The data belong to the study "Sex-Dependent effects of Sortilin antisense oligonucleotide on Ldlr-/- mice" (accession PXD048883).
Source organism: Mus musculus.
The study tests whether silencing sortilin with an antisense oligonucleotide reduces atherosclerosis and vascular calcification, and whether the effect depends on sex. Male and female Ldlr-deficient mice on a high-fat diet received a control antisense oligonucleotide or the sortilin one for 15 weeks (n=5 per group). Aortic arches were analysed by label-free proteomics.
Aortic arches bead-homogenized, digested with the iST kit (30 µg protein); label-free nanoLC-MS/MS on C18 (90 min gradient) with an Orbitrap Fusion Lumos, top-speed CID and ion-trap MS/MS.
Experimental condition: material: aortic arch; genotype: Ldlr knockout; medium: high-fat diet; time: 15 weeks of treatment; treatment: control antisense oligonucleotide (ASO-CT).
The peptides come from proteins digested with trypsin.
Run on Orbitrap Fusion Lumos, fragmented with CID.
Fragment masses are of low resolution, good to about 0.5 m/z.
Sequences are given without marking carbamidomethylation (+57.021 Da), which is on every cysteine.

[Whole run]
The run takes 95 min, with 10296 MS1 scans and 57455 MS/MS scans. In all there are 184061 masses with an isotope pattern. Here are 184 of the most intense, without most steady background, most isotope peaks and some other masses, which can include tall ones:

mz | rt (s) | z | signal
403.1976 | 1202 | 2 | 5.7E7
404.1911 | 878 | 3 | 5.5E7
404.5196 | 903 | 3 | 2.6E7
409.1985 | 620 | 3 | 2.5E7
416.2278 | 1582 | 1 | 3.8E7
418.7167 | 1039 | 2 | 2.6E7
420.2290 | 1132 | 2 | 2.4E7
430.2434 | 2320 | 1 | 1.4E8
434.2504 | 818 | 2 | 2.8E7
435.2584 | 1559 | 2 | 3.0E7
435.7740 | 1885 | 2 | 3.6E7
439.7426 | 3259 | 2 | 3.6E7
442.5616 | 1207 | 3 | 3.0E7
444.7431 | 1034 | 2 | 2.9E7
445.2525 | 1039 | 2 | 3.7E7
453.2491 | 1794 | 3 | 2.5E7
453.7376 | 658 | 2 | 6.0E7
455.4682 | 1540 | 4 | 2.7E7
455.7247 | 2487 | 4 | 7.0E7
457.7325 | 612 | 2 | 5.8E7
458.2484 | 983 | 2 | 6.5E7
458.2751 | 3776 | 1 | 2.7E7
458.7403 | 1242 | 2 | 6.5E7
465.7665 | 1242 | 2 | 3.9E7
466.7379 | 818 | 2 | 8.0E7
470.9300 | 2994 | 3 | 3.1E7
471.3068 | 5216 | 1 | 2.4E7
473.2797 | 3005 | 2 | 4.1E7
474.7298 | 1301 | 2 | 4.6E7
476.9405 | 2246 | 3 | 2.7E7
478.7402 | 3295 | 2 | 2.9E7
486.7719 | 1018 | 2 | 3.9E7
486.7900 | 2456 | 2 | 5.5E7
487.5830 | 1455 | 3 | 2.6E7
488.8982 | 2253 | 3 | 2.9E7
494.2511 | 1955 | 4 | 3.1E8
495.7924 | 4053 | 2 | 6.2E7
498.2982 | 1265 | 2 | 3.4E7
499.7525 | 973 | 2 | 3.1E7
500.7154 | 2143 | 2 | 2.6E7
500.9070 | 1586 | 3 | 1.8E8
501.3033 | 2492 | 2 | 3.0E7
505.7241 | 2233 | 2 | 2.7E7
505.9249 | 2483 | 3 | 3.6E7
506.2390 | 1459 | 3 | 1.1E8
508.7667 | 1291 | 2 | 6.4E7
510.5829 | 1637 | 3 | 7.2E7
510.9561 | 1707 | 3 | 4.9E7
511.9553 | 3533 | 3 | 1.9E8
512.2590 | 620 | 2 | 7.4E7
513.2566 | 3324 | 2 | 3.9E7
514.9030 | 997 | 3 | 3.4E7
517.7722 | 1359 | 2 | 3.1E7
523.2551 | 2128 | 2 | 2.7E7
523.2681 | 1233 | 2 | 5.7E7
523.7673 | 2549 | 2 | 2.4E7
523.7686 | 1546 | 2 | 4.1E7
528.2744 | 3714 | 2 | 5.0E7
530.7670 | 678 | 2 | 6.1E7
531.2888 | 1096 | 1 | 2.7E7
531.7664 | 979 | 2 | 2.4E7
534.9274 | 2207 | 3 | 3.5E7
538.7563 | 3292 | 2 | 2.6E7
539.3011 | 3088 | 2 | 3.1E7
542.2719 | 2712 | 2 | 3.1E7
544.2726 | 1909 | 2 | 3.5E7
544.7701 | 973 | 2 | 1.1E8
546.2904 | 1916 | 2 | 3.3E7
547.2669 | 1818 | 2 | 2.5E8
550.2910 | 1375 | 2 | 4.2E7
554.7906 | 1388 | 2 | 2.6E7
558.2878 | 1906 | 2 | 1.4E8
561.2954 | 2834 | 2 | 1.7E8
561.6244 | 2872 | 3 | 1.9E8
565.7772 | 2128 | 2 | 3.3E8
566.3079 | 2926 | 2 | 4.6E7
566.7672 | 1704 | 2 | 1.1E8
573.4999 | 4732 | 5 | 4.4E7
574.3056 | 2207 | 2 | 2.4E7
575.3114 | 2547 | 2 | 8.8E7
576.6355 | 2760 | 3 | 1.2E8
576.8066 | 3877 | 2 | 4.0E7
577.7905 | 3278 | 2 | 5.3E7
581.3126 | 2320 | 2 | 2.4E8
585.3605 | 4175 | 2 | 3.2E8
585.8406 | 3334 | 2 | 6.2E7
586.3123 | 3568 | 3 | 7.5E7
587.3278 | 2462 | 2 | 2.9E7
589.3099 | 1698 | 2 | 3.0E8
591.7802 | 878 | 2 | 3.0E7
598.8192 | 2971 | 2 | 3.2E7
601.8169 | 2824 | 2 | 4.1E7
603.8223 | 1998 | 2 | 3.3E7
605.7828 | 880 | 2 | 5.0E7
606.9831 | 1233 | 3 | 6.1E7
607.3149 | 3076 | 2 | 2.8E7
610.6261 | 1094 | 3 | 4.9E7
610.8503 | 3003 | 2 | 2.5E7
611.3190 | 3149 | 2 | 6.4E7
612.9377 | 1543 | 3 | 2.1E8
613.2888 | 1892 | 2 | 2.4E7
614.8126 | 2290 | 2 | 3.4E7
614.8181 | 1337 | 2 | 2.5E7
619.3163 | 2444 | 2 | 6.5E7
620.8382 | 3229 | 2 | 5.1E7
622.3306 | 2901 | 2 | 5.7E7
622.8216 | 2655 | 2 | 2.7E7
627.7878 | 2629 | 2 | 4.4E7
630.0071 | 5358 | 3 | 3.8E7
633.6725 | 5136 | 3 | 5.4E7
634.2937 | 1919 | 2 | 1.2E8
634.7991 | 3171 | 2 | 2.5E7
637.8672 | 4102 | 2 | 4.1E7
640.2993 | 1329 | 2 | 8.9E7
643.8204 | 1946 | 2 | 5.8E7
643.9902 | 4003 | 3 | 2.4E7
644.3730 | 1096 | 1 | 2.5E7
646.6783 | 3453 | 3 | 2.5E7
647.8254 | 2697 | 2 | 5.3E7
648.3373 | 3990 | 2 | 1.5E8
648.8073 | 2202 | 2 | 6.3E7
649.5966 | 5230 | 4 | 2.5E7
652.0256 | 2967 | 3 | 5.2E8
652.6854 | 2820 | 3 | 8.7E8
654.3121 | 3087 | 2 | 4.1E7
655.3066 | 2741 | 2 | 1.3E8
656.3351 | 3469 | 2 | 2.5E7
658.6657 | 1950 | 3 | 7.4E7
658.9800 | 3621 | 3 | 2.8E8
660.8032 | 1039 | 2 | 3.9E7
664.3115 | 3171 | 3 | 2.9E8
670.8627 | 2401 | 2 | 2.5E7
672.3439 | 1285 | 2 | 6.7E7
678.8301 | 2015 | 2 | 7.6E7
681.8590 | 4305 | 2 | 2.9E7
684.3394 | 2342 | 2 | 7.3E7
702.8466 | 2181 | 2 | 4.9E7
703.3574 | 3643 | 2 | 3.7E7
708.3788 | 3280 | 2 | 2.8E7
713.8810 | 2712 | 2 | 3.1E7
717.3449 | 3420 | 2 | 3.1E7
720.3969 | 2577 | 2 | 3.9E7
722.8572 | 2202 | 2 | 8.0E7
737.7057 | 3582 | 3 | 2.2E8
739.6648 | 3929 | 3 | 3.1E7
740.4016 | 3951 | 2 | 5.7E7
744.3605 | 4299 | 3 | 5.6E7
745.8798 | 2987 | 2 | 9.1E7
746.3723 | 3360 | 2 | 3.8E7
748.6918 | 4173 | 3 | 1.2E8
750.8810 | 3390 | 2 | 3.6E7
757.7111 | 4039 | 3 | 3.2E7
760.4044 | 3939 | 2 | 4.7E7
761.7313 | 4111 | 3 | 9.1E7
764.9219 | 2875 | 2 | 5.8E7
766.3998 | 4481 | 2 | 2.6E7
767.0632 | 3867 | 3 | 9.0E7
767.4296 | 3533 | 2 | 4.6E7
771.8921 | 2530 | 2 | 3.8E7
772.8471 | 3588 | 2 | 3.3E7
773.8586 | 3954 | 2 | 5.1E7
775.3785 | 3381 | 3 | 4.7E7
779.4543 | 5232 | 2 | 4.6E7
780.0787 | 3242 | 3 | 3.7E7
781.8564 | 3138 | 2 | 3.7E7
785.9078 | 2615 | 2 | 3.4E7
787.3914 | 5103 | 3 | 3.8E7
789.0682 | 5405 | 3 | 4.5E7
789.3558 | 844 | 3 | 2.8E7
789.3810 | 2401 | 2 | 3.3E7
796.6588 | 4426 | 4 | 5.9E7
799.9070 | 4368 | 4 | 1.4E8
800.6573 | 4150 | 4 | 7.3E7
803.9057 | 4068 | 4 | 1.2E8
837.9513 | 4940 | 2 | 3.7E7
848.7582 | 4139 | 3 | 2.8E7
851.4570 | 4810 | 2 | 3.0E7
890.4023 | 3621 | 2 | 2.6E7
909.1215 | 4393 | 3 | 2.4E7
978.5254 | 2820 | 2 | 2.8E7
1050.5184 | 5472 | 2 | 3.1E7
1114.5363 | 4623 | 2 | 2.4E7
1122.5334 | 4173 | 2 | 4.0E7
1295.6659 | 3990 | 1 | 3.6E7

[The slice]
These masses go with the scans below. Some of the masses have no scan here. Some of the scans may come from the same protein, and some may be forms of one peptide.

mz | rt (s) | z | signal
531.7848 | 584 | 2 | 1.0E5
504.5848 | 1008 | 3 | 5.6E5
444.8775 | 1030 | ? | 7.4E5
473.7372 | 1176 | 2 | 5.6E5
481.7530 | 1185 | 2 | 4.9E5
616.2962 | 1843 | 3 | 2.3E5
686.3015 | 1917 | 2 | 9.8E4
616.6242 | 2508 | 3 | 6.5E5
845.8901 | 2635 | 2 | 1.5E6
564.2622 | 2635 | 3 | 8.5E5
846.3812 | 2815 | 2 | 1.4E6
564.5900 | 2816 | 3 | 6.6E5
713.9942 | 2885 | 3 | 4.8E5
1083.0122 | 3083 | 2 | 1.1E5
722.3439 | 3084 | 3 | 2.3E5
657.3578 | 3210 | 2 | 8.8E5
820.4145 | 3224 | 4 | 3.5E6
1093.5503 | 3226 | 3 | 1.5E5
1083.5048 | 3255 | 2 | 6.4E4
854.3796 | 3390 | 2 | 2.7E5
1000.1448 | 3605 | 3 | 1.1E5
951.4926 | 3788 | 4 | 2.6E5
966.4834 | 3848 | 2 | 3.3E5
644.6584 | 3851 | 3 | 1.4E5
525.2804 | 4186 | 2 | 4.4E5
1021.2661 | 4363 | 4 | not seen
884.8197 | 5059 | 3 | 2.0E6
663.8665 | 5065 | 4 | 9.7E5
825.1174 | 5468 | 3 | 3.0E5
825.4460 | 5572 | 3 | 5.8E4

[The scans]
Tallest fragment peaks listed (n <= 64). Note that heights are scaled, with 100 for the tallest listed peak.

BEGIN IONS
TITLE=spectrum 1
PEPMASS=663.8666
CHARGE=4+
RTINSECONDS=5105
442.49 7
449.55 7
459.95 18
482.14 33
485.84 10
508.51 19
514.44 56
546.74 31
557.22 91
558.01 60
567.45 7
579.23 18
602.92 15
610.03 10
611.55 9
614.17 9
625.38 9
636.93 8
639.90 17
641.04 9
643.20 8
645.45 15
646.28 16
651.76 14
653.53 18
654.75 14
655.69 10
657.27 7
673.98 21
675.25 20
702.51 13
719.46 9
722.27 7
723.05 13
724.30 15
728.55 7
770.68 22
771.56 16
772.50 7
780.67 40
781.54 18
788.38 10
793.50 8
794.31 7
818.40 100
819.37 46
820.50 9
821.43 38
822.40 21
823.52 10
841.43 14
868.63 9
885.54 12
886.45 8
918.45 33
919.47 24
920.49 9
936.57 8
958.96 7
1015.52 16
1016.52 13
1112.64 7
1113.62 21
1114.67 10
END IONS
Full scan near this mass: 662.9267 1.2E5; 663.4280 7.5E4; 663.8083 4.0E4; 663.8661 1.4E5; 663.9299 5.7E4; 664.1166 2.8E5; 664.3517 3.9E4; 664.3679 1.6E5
Matches:
- SLISDLEQLHLPPPPPPPPPQAPSK 99%
Source protein: Filamin-binding LIM protein 1 (Fblim1, Q71FD7)
Ions assigned: 459.95: y9^2, 625.38: b11^2, 673.98: b12^2, 702.51: y14^2, 722.27: b13^2, 724.30: y7, 780.67: y22^3, 818.40: y23^3 or y16-H2O^2, 821.43: y8, 822.40: y8 M+1, 918.45: y9, 919.47: y9 M+1, 1015.52: y10, 1016.52: y10 M+1, 1112.64: y11

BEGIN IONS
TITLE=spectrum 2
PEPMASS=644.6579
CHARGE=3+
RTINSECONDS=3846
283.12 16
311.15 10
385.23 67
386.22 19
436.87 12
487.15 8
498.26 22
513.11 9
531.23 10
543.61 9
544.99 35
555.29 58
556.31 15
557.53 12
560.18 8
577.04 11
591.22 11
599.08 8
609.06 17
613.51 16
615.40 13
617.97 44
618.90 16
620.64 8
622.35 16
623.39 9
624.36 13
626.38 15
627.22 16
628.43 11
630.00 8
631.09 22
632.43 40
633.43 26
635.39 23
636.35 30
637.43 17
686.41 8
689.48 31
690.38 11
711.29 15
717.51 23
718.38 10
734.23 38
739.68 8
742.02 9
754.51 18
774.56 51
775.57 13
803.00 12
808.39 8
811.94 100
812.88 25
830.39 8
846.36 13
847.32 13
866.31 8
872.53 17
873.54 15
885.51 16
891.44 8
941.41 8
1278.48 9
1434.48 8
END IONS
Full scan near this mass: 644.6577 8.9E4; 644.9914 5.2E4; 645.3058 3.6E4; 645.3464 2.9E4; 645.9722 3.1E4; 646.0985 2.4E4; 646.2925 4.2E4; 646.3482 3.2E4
Matches:
- STQDLSDVSTDEVGIPLR 99%
Source protein: a variant or close relative of Sorbin and SH3 domain-containing protein 1 (Sorbs1, Q62417)
Ions assigned: 385.23: y3, 386.22: y3 M+1, 498.26: y4, 543.61: y10^2, 555.29: y5, 556.31: y5 M+1, 636.35: y6-H2O, 637.43: y6-H2O M+1, 689.48: b13^2, 742.02: y14-H2O^2, 774.56: b15^2, 808.39: y15^2, 846.36: b8, 872.53: y16^2, 1278.48: b12, 1434.48: b14

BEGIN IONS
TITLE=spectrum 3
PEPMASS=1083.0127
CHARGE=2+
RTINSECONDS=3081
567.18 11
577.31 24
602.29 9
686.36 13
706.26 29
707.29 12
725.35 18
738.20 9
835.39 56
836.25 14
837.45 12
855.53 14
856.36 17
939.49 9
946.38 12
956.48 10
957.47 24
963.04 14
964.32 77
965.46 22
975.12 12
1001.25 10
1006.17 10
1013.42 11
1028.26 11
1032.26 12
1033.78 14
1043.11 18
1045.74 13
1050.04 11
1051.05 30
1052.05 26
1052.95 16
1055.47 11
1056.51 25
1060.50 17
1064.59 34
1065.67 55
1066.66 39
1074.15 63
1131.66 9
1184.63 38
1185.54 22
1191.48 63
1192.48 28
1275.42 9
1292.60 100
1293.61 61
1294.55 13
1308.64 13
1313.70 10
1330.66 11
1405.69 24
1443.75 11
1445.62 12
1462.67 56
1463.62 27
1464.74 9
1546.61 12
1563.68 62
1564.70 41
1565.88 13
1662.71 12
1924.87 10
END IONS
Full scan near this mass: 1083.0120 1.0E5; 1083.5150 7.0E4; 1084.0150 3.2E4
Matches:
- QLSSSVTGLTNIEEENCQR 99%
Source protein: Ras GTPase-activating-like protein IQGAP1 (Iqgap1, Q9JKF1)
Ions assigned: 577.31: y4, 602.29: b6, 686.36: b7-NH3, 706.26: y5, 707.29: y5 M+1, 835.39: y6, 836.25: y6 M+1, 855.53: b9-H2O, 856.36: b9-NH3, 946.38: y7-H2O, 956.48: b10-H2O, 957.47: b10-NH3, 964.32: y7, 965.46: y7 M+1, 1060.50: y8-NH3, 1074.15: prec-H2O^2, 1184.63: b12-NH3, 1185.54: b12-NH3 M+1, 1191.48: y9, 1192.48: y9 M+1, 1292.60: y10, 1293.61: y10 M+1, 1313.70: b13-NH3, 1330.66: b13, 1405.69: y11, 1445.62: y12-NH3, 1462.67: y12, 1463.62: y12 M+1, 1563.68: y13, 1564.70: y13 M+1, 1662.71: y14

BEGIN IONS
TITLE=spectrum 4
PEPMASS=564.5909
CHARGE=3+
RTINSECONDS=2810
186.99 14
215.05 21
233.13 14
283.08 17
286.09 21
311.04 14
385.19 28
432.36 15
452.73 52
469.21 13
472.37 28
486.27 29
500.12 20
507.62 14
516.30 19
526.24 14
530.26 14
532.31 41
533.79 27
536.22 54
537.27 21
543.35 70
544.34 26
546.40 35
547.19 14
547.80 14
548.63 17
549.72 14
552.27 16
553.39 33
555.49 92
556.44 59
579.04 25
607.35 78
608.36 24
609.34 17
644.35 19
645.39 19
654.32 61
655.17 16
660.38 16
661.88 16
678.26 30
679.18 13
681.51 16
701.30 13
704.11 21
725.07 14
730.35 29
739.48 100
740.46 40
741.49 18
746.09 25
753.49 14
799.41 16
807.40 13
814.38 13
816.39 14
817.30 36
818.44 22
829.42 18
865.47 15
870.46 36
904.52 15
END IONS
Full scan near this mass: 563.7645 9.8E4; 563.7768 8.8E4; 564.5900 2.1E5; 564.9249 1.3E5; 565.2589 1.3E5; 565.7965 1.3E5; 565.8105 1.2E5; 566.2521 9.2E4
Matches: no reliable match

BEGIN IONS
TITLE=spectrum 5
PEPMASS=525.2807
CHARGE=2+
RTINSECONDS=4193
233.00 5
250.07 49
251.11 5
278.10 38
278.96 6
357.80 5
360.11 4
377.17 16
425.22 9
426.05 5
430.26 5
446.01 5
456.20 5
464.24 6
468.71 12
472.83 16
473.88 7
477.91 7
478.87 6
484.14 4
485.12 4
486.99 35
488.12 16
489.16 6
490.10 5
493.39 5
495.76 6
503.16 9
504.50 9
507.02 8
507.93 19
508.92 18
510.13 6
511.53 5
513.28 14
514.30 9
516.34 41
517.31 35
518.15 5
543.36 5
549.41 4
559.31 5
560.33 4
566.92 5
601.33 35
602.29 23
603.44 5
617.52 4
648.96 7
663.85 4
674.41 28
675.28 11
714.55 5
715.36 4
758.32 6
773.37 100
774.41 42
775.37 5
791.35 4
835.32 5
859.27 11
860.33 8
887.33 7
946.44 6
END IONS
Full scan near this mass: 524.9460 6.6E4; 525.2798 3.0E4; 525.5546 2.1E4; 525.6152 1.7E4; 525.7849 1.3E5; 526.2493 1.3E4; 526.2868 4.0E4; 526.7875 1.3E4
Matches:
- LYVQWQGR 95%
Source protein: Proline-rich Gla (G-carboxyglutamic acid) polypeptide 2 (Prrg2, A0A1B0GRN8)
Ions assigned: 360.11: y3, 468.71: y7^2, 504.50: b4, 516.34: prec-H2O^2, 674.41: y5, 675.28: y5 M+1, 773.37: y6, 774.41: y6 M+1

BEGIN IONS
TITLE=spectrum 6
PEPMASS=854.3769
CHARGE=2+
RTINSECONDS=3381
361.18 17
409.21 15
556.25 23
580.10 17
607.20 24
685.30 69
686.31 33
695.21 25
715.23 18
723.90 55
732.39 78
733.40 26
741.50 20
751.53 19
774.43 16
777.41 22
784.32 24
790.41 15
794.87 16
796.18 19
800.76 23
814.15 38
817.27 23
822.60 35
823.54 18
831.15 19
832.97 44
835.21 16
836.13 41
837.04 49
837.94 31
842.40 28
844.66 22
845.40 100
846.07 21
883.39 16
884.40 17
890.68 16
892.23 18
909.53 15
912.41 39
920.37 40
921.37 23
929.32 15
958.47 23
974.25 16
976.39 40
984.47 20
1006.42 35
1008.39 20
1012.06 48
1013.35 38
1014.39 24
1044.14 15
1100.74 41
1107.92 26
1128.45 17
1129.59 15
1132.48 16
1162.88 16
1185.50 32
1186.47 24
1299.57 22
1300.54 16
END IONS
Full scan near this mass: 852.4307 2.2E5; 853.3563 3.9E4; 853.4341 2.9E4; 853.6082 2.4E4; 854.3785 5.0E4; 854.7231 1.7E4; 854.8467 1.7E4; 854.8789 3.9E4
Matches:
- FNFNGDTQVEM[Oxidation]SFR 99%
Source protein: Sorbin and SH3 domain-containing protein 1 (Sorbs1, Q62417)
Ions assigned: 409.21: y3 or b3, 556.25: y4, 580.10: b5, 685.30: y5, 686.31: y5 M+1, 695.21: b6, 723.90: y12^2, 784.32: y6, 796.18: b7, 845.40: prec-H2O^2, 912.41: y7, 1006.42: b9-NH3, 1013.35: y8, 1014.39: y8 M+1, 1128.45: y9, 1129.59: y9 M+1, 1185.50: y10, 1186.47: y10 M+1, 1299.57: y11, 1300.54: y11 M+1

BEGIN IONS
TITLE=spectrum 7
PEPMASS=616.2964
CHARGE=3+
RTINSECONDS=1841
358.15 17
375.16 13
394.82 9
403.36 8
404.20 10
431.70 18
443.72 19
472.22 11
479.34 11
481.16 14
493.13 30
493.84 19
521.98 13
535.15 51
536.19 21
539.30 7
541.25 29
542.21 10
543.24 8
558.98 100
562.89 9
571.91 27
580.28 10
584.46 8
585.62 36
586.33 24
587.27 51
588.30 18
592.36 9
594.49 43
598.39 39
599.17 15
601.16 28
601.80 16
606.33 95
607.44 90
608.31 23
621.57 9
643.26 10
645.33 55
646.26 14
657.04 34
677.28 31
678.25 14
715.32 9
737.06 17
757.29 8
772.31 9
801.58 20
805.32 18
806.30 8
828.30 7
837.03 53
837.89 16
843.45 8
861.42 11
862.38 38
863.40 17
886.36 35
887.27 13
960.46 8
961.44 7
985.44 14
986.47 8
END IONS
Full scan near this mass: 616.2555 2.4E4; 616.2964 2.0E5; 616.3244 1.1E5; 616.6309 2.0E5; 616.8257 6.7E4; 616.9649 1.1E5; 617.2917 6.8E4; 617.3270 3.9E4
Matches:
- RDVAVSEEVGQAACEAR 99%
Source protein: Filamin-binding LIM protein 1 (Fblim1, Q71FD7)
Ions assigned: 358.15: y3-NH3, 375.16: y3, 403.36: y7^2, 431.70: y8^2, 443.72: b8^2, 481.16: y9^2, 493.13: b9^2, 521.98: b10^2, 535.15: y4, 536.19: y4 M+1, 541.25: b5, 542.21: b5 M+1, 585.62: b11^2, 606.33: y5, 621.57: b12^2, 657.04: b13^2, 677.28: y6, 678.25: y6 M+1, 737.06: b14^2, 757.29: b7, 801.58: b15^2, 805.32: y7, 806.30: y7 M+1, 837.03: b16^2, 862.38: y8, 863.40: y8 M+1, 886.36: b8, 887.27: b8 M+1, 961.44: y9, 985.44: b9, 986.47: b9 M+1

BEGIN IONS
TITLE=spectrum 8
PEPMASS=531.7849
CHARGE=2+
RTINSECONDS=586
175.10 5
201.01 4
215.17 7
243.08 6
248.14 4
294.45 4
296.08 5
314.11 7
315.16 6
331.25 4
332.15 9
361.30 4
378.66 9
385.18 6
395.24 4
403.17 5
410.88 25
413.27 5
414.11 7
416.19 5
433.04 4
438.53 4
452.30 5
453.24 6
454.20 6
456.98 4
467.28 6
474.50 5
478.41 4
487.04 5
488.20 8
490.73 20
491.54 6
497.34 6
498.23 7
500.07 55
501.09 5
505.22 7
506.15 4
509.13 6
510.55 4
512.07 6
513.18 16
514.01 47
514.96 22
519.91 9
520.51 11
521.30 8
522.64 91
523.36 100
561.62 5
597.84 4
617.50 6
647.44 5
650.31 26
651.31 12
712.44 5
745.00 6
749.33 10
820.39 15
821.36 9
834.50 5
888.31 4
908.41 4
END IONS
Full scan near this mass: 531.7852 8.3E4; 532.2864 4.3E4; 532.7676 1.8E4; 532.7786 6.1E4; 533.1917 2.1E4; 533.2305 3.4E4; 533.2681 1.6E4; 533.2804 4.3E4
Matches:
- ELAVEAM[Oxidation]KR 99%
Source protein: Filamin-binding LIM protein 1 (Fblim1, Q71FD7)
Ions assigned: 175.10: y1, 215.17: a2, 243.08: b2, 296.08: b3-H2O, 314.11: b3, 385.18: a4, 395.24: b4-H2O, 410.88: y7^2, 413.27: b4, 522.64: prec-H2O^2, 650.31: y5, 651.31: y5 M+1, 749.33: y6, 820.39: y7, 821.36: y7 M+1, 888.31: b8

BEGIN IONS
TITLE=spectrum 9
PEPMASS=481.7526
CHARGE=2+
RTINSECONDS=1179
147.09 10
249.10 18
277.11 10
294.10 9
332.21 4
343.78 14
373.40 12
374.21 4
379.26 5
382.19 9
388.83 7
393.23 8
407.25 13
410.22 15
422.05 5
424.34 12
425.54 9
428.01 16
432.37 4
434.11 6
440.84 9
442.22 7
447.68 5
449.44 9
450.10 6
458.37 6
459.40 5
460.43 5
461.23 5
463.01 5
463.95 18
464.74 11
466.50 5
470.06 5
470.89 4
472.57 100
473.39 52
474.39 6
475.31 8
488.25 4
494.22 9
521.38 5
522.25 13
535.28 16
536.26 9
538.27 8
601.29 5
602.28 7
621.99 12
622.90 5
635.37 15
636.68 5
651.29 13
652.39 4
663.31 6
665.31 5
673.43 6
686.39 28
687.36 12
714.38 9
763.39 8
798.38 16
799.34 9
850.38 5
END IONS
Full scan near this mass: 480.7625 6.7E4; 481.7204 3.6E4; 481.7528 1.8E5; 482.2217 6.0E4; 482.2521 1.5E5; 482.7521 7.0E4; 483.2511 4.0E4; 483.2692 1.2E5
Matches:
- EGLQQLM[Oxidation]K 99%
Source protein: Protein Niban 1 (Niban1, Q3UW53)
Ions assigned: 147.09: y1, 277.11: y2-NH3, 294.10: y2, 332.21: y5^2, 388.83: y6^2, 407.25: y3, 410.22: b4-H2O, 428.01: b4, 472.57: prec-H2O^2, 535.28: y4, 538.27: b5-H2O, 651.29: b6-H2O, 663.31: y5, 798.38: b7-H2O

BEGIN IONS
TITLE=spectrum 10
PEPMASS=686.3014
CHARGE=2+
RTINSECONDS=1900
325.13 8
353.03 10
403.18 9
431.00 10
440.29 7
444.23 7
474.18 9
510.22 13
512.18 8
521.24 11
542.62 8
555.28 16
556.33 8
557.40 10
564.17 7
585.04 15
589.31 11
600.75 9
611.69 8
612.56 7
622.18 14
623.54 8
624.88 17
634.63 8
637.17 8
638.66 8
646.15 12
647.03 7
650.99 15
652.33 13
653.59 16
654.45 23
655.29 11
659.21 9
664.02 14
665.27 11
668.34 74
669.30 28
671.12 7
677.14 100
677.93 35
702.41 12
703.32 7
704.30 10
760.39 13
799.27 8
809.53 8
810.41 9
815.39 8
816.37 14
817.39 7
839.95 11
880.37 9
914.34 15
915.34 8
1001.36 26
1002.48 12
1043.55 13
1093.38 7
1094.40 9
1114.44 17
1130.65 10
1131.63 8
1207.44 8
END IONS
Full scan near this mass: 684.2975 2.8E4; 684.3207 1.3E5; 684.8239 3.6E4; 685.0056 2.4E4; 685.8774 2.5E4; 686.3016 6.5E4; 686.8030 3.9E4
Matches:
- EQLSDM[Oxidation]MM[Oxidation]INK 85%
- EQLSDMM[Oxidation]M[Oxidation]INK 10%
These differ only in where the modification sits.
Source protein: Ras GTPase-activating-like protein IQGAP1 (Iqgap1, Q9JKF1)
Ions assigned for the leading candidate: 353.03: b3-H2O, 440.29: b4-H2O, 521.24: y4, 555.28: b5-H2O, 652.33: y5, 677.14: prec-H2O^2, 799.27: y6, 914.34: y7, 915.34: y7 M+1, 1001.36: y8, 1002.48: y8 M+1, 1093.38: b9-H2O, 1094.40: b9-NH3, 1114.44: y9, 1207.44: b10-H2O

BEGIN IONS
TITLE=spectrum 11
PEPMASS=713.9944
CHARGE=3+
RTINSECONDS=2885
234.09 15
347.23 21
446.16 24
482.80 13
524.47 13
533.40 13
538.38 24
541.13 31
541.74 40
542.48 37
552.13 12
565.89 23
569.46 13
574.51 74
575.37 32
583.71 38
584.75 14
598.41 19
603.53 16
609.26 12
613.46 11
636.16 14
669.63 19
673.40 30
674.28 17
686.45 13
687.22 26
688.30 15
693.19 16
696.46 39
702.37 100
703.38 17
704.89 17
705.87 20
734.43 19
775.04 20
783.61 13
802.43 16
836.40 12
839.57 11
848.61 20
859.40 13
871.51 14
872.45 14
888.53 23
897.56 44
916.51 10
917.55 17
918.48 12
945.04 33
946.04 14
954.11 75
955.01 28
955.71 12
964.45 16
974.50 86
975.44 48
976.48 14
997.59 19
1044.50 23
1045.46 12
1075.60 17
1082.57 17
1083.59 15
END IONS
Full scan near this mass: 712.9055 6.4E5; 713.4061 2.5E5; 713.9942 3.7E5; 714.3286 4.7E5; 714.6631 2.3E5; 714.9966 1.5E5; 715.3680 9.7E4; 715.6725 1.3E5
Matches:
- GHYGSWEM[Oxidation]TTGDEVQVLSK 99%
Source protein: Protein Niban 1 (Niban1, Q3UW53)
Ions assigned: 234.09: y2, 347.23: y3, 446.16: y4, 482.80: b8^2, 533.40: b9^2, 538.38: y10^2, 574.51: y5, 575.37: y5 M+1, 583.71: b10^2, 673.40: y6, 734.43: b13^2, 802.43: y7, 888.53: b16-H2O^2, 897.56: b16^2, 917.55: y8, 918.48: y8 M+1, 945.04: b17-H2O^2, 954.11: b17^2, 964.45: b8 or y17-H2O^2, 974.50: y9, 975.44: y9 M+1, 997.59: b18^2, 1075.60: y10

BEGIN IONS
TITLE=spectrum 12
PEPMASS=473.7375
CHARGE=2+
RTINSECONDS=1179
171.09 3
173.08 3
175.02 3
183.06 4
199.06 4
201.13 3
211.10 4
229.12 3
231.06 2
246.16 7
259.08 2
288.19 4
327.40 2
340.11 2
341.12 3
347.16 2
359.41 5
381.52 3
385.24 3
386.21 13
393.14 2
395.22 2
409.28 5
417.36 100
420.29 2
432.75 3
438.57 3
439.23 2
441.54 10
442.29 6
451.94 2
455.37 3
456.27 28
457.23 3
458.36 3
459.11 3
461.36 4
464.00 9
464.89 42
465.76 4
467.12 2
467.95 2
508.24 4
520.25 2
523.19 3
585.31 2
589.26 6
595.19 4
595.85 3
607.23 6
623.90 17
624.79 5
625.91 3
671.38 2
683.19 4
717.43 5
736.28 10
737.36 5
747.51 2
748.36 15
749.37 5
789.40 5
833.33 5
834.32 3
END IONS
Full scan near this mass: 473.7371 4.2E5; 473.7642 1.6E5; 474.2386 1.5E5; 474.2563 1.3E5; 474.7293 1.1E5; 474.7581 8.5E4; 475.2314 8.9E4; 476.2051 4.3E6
Matches:
- IPEVDM[Oxidation]AR 99%
Source protein: Prosaposin (Psap, Q61207)
Ions assigned: 175.02: y1, 183.06: a2, 211.10: b2, 229.12: y2-NH3, 246.16: y2, 340.11: b3, 393.14: y3, 417.36: y7^2, 439.23: b4, 464.89: prec-H2O^2, 508.24: y4, 589.26: y5-H2O, 607.23: y5, 683.19: b6-H2O, 736.28: y6, 737.36: y6 M+1, 833.33: y7, 834.32: y7 M+1

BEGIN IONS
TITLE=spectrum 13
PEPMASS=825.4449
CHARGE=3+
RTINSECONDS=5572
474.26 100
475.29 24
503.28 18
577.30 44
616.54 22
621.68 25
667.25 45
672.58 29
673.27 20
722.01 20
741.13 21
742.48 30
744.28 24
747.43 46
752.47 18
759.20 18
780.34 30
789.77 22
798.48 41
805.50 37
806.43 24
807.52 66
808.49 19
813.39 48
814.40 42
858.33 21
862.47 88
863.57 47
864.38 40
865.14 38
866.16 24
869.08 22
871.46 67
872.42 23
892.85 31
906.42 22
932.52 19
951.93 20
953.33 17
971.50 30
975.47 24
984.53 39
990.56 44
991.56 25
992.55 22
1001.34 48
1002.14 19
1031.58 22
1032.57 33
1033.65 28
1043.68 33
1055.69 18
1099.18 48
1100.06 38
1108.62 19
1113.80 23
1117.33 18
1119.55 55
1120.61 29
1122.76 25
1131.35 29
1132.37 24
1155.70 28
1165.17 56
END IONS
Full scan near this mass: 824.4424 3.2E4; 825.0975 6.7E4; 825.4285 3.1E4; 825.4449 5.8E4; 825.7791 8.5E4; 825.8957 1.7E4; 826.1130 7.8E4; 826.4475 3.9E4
Matches:
- VNTSSALANISLALEQ[Deamidated]GCAVTLLK 50%
Source protein: Ras GTPase-activating-like protein IQGAP1 (Iqgap1, Q9JKF1), if the peptide is right
Ions assigned: 474.26: y4, 475.29: y4 M+1, 621.68: b13^2, 673.27: b7, 744.28: b8, 752.47: y14^2, 807.52: b16^2, 858.33: b9, 971.50: b10, 990.56: y9, 991.56: y9 M+1, 1001.34: b20^2, 1099.18: b22-H2O^2, 1119.55: y10, 1120.61: y10 M+1, 1131.35: y22^2, 1155.70: b23-H2O^2

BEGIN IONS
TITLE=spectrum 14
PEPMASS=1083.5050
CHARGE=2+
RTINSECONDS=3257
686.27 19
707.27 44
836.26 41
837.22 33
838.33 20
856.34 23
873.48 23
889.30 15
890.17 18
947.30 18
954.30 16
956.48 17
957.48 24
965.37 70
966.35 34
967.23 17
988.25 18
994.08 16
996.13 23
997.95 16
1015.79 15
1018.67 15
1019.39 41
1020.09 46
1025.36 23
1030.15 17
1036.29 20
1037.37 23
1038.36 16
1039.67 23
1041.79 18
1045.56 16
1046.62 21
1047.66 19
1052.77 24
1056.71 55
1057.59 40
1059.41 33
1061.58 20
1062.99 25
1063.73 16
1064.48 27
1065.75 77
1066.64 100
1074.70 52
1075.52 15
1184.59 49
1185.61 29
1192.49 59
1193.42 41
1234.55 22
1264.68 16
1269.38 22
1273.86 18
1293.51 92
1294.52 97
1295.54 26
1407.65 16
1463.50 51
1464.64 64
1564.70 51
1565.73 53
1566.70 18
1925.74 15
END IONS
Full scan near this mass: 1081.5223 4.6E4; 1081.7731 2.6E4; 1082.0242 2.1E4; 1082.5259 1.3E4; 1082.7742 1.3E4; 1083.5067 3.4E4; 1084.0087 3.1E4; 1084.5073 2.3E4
Matches:
- QLSSSVTGLTNIEEEN[Deamidated]CQR 55%
- QLSSSVTGLTNIEEENCQ[Deamidated]R 30%
These differ only in where the modification sits.
Source protein: Ras GTPase-activating-like protein IQGAP1 (Iqgap1, Q9JKF1)
Ions assigned for the leading candidate: 686.27: b7-NH3, 707.27: y5, 836.26: y6, 856.34: b9-NH3, 873.48: b9, 947.30: y7-H2O, 956.48: b10-H2O, 957.48: b10-NH3, 965.37: y7, 966.35: y7 M+1, 1019.39: y18^2, 1074.70: prec-H2O^2, 1184.59: b12-NH3, 1185.61: b12-NH3 M+1, 1192.49: y9, 1193.42: y9 M+1, 1293.51: y10, 1463.50: y12, 1564.70: y13, 1565.73: y13 M+1

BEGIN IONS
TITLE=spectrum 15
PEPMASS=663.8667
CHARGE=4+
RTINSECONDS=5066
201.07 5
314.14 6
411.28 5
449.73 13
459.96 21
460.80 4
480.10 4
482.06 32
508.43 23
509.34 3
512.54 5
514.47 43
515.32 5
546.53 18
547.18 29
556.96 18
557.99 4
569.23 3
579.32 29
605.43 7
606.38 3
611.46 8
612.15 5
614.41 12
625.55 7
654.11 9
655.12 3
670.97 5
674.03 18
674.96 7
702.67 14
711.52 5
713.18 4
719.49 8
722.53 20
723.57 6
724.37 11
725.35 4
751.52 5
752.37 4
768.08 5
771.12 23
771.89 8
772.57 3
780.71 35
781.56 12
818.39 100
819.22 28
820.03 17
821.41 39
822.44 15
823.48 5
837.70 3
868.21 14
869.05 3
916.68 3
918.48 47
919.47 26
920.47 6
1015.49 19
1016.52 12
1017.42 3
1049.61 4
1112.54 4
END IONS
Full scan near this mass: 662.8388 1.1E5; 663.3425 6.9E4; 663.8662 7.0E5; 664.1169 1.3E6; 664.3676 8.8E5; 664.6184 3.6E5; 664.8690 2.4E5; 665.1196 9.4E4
Same precursor as scan 1. Shared peaks include that scan's y7, y8, y9, y9^2, y10, y11, y14^2 and y22^3.
Matches:
- SLISDLEQLHLPPPPPPPPPQAPSK 99%
Source protein: Filamin-binding LIM protein 1 (Fblim1, Q71FD7)
Ions assigned: 201.07: b2, 411.28: y8^2, 459.96: y9^2, 508.43: y10^2, 556.96: y11^2, 605.43: y12^2, 611.46: b6-H2O, 625.55: b11^2, 654.11: y13^2, 674.03: b12^2, 702.67: y14^2, 722.53: b13^2, 724.37: y7, 725.35: y7 M+1, 771.12: b14^2, 780.71: y22^3, 818.39: y23^3, 821.41: y8, 822.44: y8 M+1, 868.21: b16^2, 916.68: b17^2, 918.48: y9, 919.47: y9 M+1, 1015.49: y10, 1016.52: y10 M+1, 1112.54: y11

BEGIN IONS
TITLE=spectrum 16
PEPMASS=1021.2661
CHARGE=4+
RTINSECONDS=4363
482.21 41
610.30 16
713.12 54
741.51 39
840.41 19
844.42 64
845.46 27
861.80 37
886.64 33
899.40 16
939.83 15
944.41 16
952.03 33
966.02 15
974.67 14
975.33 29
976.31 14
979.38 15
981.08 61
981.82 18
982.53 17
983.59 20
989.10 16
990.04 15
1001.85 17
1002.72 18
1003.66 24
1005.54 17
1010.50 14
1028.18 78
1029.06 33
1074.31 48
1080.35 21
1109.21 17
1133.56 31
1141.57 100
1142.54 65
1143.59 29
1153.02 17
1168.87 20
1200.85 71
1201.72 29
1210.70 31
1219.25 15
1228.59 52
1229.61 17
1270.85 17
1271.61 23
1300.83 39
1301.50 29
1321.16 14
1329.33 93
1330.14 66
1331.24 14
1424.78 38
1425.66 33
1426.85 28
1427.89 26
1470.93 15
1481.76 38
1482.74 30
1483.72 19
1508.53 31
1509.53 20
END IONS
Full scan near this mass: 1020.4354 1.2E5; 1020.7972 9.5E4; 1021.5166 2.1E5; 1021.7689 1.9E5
Matches:
- EHQEQEPELGGAHAANVASVPIATYGPVSPTVSFQPLPR with an M+1 precursor 70%
- EHQEQEPELGGAHAAN[Deamidated]VASVPIATYGPVSPTVSFQPLPR 5%
Deamidation and a 13C precursor both add about 1 Da.
Source protein: Mitochondrial antiviral-signaling protein (Mavs, Q8VCF0), if the peptide is right
Ions assigned for the leading candidate: 482.21: y4, 610.30: y5, 741.51: y14^2, 844.42: y7, 845.46: y7 M+1, 886.64: b26^3, 899.40: b17^2, 952.03: b28^3, 979.38: a8, 981.08: b29^3, 1028.18: b20^2, 1141.57: y10, 1168.87: b23^2, 1200.85: b35^3, 1219.25: b24^2, 1228.59: y11, 1229.61: y11 M+1, 1270.85: b37^3, 1300.83: b25^2, 1329.33: b26^2, 1424.78: y13, 1425.66: y13 M+1, 1470.93: b29^2, 1481.76: y14, 1482.74: y14 M+1

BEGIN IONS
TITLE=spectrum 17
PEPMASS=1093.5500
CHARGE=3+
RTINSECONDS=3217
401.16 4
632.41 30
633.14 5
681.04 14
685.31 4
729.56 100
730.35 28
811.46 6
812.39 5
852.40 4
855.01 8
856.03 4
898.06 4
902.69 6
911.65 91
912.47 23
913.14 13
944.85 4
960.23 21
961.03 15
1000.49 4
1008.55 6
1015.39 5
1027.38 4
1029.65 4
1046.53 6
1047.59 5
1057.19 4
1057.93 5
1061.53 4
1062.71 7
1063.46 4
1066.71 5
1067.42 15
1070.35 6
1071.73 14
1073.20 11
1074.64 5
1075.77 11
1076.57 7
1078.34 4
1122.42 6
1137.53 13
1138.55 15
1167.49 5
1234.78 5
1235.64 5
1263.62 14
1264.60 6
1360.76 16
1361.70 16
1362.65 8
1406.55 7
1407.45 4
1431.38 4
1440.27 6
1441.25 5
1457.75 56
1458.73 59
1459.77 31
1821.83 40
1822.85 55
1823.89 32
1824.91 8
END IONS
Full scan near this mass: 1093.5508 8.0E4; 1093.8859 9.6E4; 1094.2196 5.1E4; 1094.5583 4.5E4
Matches:
- GSSVHPPPGHAIPSEEELPPPPEEPVTLPER 90%
Source protein: Filamin-binding LIM protein 1 (Fblim1, Q71FD7)
Ions assigned: 401.16: y3, 632.41: y11^2, 681.04: y12^2, 729.56: y13^2, 811.46: y7, 855.01: b17^2, 911.65: b18^2, 960.23: b19^2 or b28^3, 1008.55: b20^2, 1057.19: b21^2, 1071.73: y19^2, 1137.53: b12, 1263.62: y11, 1264.60: y11 M+1, 1360.76: y12, 1361.70: y12 M+1, 1457.75: y13, 1458.73: y13 M+1, 1821.83: b18, 1822.85: b18 M+1

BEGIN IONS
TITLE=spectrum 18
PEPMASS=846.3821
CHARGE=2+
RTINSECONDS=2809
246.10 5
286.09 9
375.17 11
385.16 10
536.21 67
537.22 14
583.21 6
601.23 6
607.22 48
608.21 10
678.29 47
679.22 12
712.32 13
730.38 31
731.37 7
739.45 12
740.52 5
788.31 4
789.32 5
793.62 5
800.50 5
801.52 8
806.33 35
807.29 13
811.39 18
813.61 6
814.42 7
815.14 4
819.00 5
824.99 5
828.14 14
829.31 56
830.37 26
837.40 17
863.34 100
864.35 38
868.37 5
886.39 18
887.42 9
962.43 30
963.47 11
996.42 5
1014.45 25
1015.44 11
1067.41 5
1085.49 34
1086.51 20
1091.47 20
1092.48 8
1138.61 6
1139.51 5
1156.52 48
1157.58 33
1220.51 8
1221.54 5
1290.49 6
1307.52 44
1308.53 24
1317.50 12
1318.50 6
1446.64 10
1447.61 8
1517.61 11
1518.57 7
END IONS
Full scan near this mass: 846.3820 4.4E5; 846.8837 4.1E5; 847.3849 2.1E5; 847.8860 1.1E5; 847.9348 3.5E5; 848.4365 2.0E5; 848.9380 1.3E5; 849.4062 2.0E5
Matches: unknown

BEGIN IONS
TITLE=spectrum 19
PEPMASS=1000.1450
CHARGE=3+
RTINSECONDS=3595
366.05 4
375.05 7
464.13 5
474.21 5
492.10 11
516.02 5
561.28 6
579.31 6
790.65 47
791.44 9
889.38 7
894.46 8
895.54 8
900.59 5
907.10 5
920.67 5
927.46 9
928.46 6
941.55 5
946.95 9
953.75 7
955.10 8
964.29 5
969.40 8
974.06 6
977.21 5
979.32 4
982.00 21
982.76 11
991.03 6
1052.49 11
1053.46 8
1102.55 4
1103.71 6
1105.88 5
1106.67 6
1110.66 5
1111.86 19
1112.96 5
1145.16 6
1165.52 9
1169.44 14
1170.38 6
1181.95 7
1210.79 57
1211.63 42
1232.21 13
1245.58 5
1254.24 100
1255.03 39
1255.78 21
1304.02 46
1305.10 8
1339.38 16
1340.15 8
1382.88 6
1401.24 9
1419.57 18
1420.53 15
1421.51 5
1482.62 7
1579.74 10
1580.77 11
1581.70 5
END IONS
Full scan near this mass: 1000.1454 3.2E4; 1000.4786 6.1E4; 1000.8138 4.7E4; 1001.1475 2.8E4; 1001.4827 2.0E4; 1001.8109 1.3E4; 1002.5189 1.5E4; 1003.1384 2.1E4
Matches:
- M[Oxidation]SSAVSPTPDITSEPPGYIYSSNFHAVK 90%
Source protein: a variant or close relative of Sorbin and SH3 domain-containing protein 1 (Sorbs1, Q62417)
Ions assigned: 375.05: b4-H2O, 464.13: a5, 474.21: b5-H2O, 492.10: b5, 579.31: b6, 790.65: y14^2, 889.38: y8, 974.06: b19^2, 1052.49: y9, 1053.46: y9 M+1, 1111.86: y20^2, 1165.52: y10, 1210.79: y22^2, 1254.24: y23^2, 1304.02: y24^2, 1339.38: y25^2, 1382.88: y26^2, 1419.57: b14, 1420.53: b14 M+1, 1482.62: y13, 1579.74: y14, 1580.77: y14 M+1

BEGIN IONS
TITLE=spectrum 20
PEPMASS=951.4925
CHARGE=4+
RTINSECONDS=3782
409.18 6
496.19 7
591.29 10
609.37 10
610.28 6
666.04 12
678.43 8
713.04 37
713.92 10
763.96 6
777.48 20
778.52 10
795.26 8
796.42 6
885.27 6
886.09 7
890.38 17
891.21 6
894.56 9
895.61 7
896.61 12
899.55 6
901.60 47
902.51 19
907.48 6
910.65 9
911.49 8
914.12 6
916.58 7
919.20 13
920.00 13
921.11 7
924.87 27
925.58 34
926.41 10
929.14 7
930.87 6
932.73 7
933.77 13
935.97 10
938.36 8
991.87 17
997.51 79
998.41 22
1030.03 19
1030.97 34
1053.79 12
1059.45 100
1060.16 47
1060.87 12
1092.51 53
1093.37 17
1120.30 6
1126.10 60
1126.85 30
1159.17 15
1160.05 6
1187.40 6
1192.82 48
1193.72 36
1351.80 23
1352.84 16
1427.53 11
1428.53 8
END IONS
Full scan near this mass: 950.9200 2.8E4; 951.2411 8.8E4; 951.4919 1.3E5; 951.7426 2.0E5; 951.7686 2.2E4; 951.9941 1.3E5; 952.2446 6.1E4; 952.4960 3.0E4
Matches:
- LLTVTVSVESAPVVENDIHNGTPVPQENIKEEESK with an M+1 precursor 90%
Source protein: Protein Niban 1 (Niban1, Q3UW53)
Ions assigned: 409.18: b4-H2O, 609.37: b6-H2O, 666.04: y11^2, 763.96: y13^2, 901.60: y24^3, 997.51: y27^3, 1059.45: b20^2 or y29^3, 1092.51: y30^3, 1126.10: y31^3, 1159.17: y32^3, 1187.40: b23^2, 1192.82: y33^3, 1351.80: y24^2

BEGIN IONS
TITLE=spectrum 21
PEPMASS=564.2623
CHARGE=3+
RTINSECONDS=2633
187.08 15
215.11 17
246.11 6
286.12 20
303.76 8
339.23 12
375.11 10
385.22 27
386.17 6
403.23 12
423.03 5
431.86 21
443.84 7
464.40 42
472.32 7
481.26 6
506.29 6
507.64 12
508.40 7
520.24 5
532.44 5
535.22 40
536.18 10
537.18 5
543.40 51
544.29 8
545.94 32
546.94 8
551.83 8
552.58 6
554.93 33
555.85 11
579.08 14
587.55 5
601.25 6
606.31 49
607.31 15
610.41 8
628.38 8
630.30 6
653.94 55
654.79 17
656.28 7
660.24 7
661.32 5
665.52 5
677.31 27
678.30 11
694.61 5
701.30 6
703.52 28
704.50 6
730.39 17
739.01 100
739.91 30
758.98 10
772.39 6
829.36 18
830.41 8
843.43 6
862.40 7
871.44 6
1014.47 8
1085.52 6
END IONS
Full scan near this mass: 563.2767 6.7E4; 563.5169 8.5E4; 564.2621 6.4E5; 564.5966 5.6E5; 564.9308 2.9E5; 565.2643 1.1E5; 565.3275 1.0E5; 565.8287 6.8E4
Compared with scan 7, this peptide measures about 156.10 Da lighter. Shared peaks include scan 7's y3, y4, y5, y6, y7^2, y8, y8^2 and y9^2. Moved by the same mass, divided by the ion's charge: that scan's b5 to 385.22 (b4 here), b7 to 601.25 (b6 here), b8 to 730.39 (b7 here), b9 to 829.36 (b8 here), b10^2 to 443.84 (b9^2 here).
Matches:
- DVAVSEEVGQAACEAR 99%
Source protein: Filamin-binding LIM protein 1 (Fblim1, Q71FD7)
Ions assigned: 187.08: a2, 215.11: b2, 246.11: y2, 286.12: b3, 303.76: y5^2, 339.23: y6^2, 375.11: y3, 385.22: b4, 386.17: b4 M+1, 403.23: y7^2, 431.86: y8^2, 443.84: b9^2, 481.26: y9^2, 507.64: b10^2, 535.22: y4, 536.18: y4 M+1, 543.40: b11^2, 545.94: y10^2, 579.08: b12^2, 601.25: b6, 606.31: y5, 607.31: y5 M+1, 610.41: y11^2, 653.94: y12^2, 660.24: y6-NH3, 677.31: y6, 678.30: y6 M+1, 703.52: y13^2, 730.39: b7, 739.01: y14^2, 758.98: b15^2, 829.36: b8, 830.41: b8 M+1, 862.40: y8, 1014.47: b10, 1085.52: b11

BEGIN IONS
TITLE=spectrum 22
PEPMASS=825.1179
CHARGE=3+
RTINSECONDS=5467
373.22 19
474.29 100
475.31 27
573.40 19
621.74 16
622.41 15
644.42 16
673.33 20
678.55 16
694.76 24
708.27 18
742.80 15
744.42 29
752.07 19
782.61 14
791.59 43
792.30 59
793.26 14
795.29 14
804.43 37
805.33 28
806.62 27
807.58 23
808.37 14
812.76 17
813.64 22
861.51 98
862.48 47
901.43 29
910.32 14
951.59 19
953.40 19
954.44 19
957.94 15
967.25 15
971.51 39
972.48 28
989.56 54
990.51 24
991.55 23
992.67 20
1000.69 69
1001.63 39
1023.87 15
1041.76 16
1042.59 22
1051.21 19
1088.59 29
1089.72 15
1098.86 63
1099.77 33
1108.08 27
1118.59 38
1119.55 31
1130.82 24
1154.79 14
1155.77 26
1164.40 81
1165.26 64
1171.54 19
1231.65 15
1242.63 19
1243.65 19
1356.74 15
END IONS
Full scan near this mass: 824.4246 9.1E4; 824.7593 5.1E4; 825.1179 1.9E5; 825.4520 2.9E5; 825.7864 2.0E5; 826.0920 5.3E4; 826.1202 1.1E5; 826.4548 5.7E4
Matches:
- VNTSSALANISLALEQGCAVTLLK 99%
Source protein: Ras GTPase-activating-like protein IQGAP1 (Iqgap1, Q9JKF1)
Ions assigned: 373.22: y3, 474.29: y4, 475.31: y4 M+1, 573.40: y5, 621.74: b13^2, 644.42: y6, 673.33: b7, 678.55: b14^2, 708.27: y13^2, 744.42: b8, 752.07: y14^2, 804.43: y7, 861.51: y8, 862.48: y8 M+1, 954.44: b10-NH3, 971.51: b10, 989.56: y9, 990.51: y9 M+1, 1000.69: b20^2, 1051.21: b21^2, 1098.86: b22-H2O^2, 1118.59: y10, 1119.55: y10 M+1, 1130.82: y22^2, 1164.40: b23^2, 1171.54: b12, 1231.65: y11, 1242.63: b13, 1243.65: b13 M+1

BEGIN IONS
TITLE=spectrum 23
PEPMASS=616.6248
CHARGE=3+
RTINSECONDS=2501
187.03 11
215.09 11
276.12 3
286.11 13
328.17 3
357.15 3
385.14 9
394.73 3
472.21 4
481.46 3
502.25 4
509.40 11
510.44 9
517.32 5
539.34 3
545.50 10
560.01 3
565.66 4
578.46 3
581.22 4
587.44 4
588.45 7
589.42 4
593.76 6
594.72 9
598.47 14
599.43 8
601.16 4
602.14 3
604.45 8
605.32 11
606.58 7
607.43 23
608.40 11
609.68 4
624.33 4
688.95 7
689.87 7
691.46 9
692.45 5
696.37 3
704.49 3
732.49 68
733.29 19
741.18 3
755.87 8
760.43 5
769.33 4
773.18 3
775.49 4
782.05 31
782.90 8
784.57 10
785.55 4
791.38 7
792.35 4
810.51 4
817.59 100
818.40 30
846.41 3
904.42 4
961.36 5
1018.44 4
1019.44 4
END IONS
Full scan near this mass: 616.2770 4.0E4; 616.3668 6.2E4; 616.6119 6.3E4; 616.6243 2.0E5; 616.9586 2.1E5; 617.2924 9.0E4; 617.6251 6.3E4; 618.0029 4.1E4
Relative to scan 21, this peptide measures about 157.09 Da heavier. Recurring here: that scan's b2, b3, b4 and b6. Shifted by that mass, divided by the ion's charge: that scan's y10^2 to 624.33 (y11^2 here), y11^2 to 688.95 (y12^2 here), y12^2 to 732.49 (y13^2 here), y13^2 to 782.05 (y14^2 here), y14^2 to 817.59 (y15^2 here).
Matches:
- DVAVSEEVGQ[Deamidated]AACEARR 80%
Source protein: Filamin-binding LIM protein 1 (Fblim1, Q71FD7), if the peptide is right
Ions assigned: 187.03: a2, 215.09: b2, 286.11: b3, 385.14: b4, 472.21: b5, 545.50: y15^3, 601.16: b6, 624.33: y11^2, 688.95: y12^2, 691.46: y5, 692.45: y5 M+1, 732.49: y13^2, 782.05: y14^2, 817.59: y15^2

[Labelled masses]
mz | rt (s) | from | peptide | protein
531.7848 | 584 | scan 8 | ELAVEAM[Oxidation]KR | Fblim1
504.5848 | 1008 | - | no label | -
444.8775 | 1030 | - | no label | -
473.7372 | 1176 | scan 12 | IPEVDM[Oxidation]AR | Psap
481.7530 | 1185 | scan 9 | EGLQQLM[Oxidation]K | Niban1
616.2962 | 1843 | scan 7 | RDVAVSEEVGQAACEAR | Fblim1
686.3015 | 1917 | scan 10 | EQLSDM[Oxidation]MM[Oxidation]INK (site uncertain) | Iqgap1
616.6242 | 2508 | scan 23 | DVAVSEEVGQ[Deamidated]AACEARR (uncertain) | Fblim1, if the peptide is right
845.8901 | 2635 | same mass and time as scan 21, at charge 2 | DVAVSEEVGQAACEAR | Fblim1
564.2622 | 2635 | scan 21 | DVAVSEEVGQAACEAR | Fblim1
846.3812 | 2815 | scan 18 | no label | -
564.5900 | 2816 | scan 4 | no label | -
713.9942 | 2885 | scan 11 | GHYGSWEM[Oxidation]TTGDEVQVLSK | Niban1
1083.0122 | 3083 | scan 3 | QLSSSVTGLTNIEEENCQR | Iqgap1
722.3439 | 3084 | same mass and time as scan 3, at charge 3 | QLSSSVTGLTNIEEENCQR | Iqgap1
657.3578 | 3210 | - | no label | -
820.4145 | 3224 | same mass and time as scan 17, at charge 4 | GSSVHPPPGHAIPSEEELPPPPEEPVTLPER | Fblim1
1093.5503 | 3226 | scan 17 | GSSVHPPPGHAIPSEEELPPPPEEPVTLPER | Fblim1
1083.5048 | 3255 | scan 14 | QLSSSVTGLTNIEEEN[Deamidated]CQR (site uncertain) | Iqgap1
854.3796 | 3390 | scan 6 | FNFNGDTQVEM[Oxidation]SFR | Sorbs1
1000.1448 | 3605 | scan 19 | M[Oxidation]SSAVSPTPDITSEPPGYIYSSNFHAVK | a variant or close relative of Sorbs1
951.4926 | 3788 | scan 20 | LLTVTVSVESAPVVENDIHNGTPVPQENIKEEESK with an M+1 precursor | Niban1
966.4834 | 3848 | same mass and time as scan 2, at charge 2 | STQDLSDVSTDEVGIPLR | a variant or close relative of Sorbs1
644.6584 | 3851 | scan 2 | STQDLSDVSTDEVGIPLR | a variant or close relative of Sorbs1
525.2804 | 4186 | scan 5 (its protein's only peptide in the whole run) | LYVQWQGR | Prrg2 (rests on one peptide)
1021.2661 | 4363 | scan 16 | EHQEQEPELGGAHAANVASVPIATYGPVSPTVSFQPLPR with an M+1 precursor (uncertain) | Mavs, if the peptide is right
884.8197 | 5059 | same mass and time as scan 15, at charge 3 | SLISDLEQLHLPPPPPPPPPQAPSK | Fblim1
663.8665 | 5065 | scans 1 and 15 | SLISDLEQLHLPPPPPPPPPQAPSK | Fblim1
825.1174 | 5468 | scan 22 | VNTSSALANISLALEQGCAVTLLK | Iqgap1
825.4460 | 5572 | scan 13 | VNTSSALANISLALEQ[Deamidated]GCAVTLLK (uncertain) | Iqgap1, if the peptide is right

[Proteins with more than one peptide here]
- Scans 1, 7, 8, 15, 17 and 21: 5 peptides of Filamin-binding LIM protein 1 (Fblim1, Q71FD7). These scans cover residues 22-38, 123-178 and 196-204 of its 375 residues. Scan 23 may belong here too.
- Scans 2, 6 and 19: 3 peptides of Sorbin and SH3 domain-containing protein 1 (Sorbs1, Q62417) or of its close relatives.
- Scans 3, 10, 14 and 22: 3 peptides of Ras GTPase-activating-like protein IQGAP1 (Iqgap1, Q9JKF1). These scans cover residues 303-326, 478-496 and 943-953 of its 1657 residues. Scan 13 may belong here too.
- Scans 9, 11 and 20: 3 peptides of Protein Niban 1 (Niban1, Q3UW53). These scans cover residues 224-242, 390-397 and 706-740 of its 926 residues.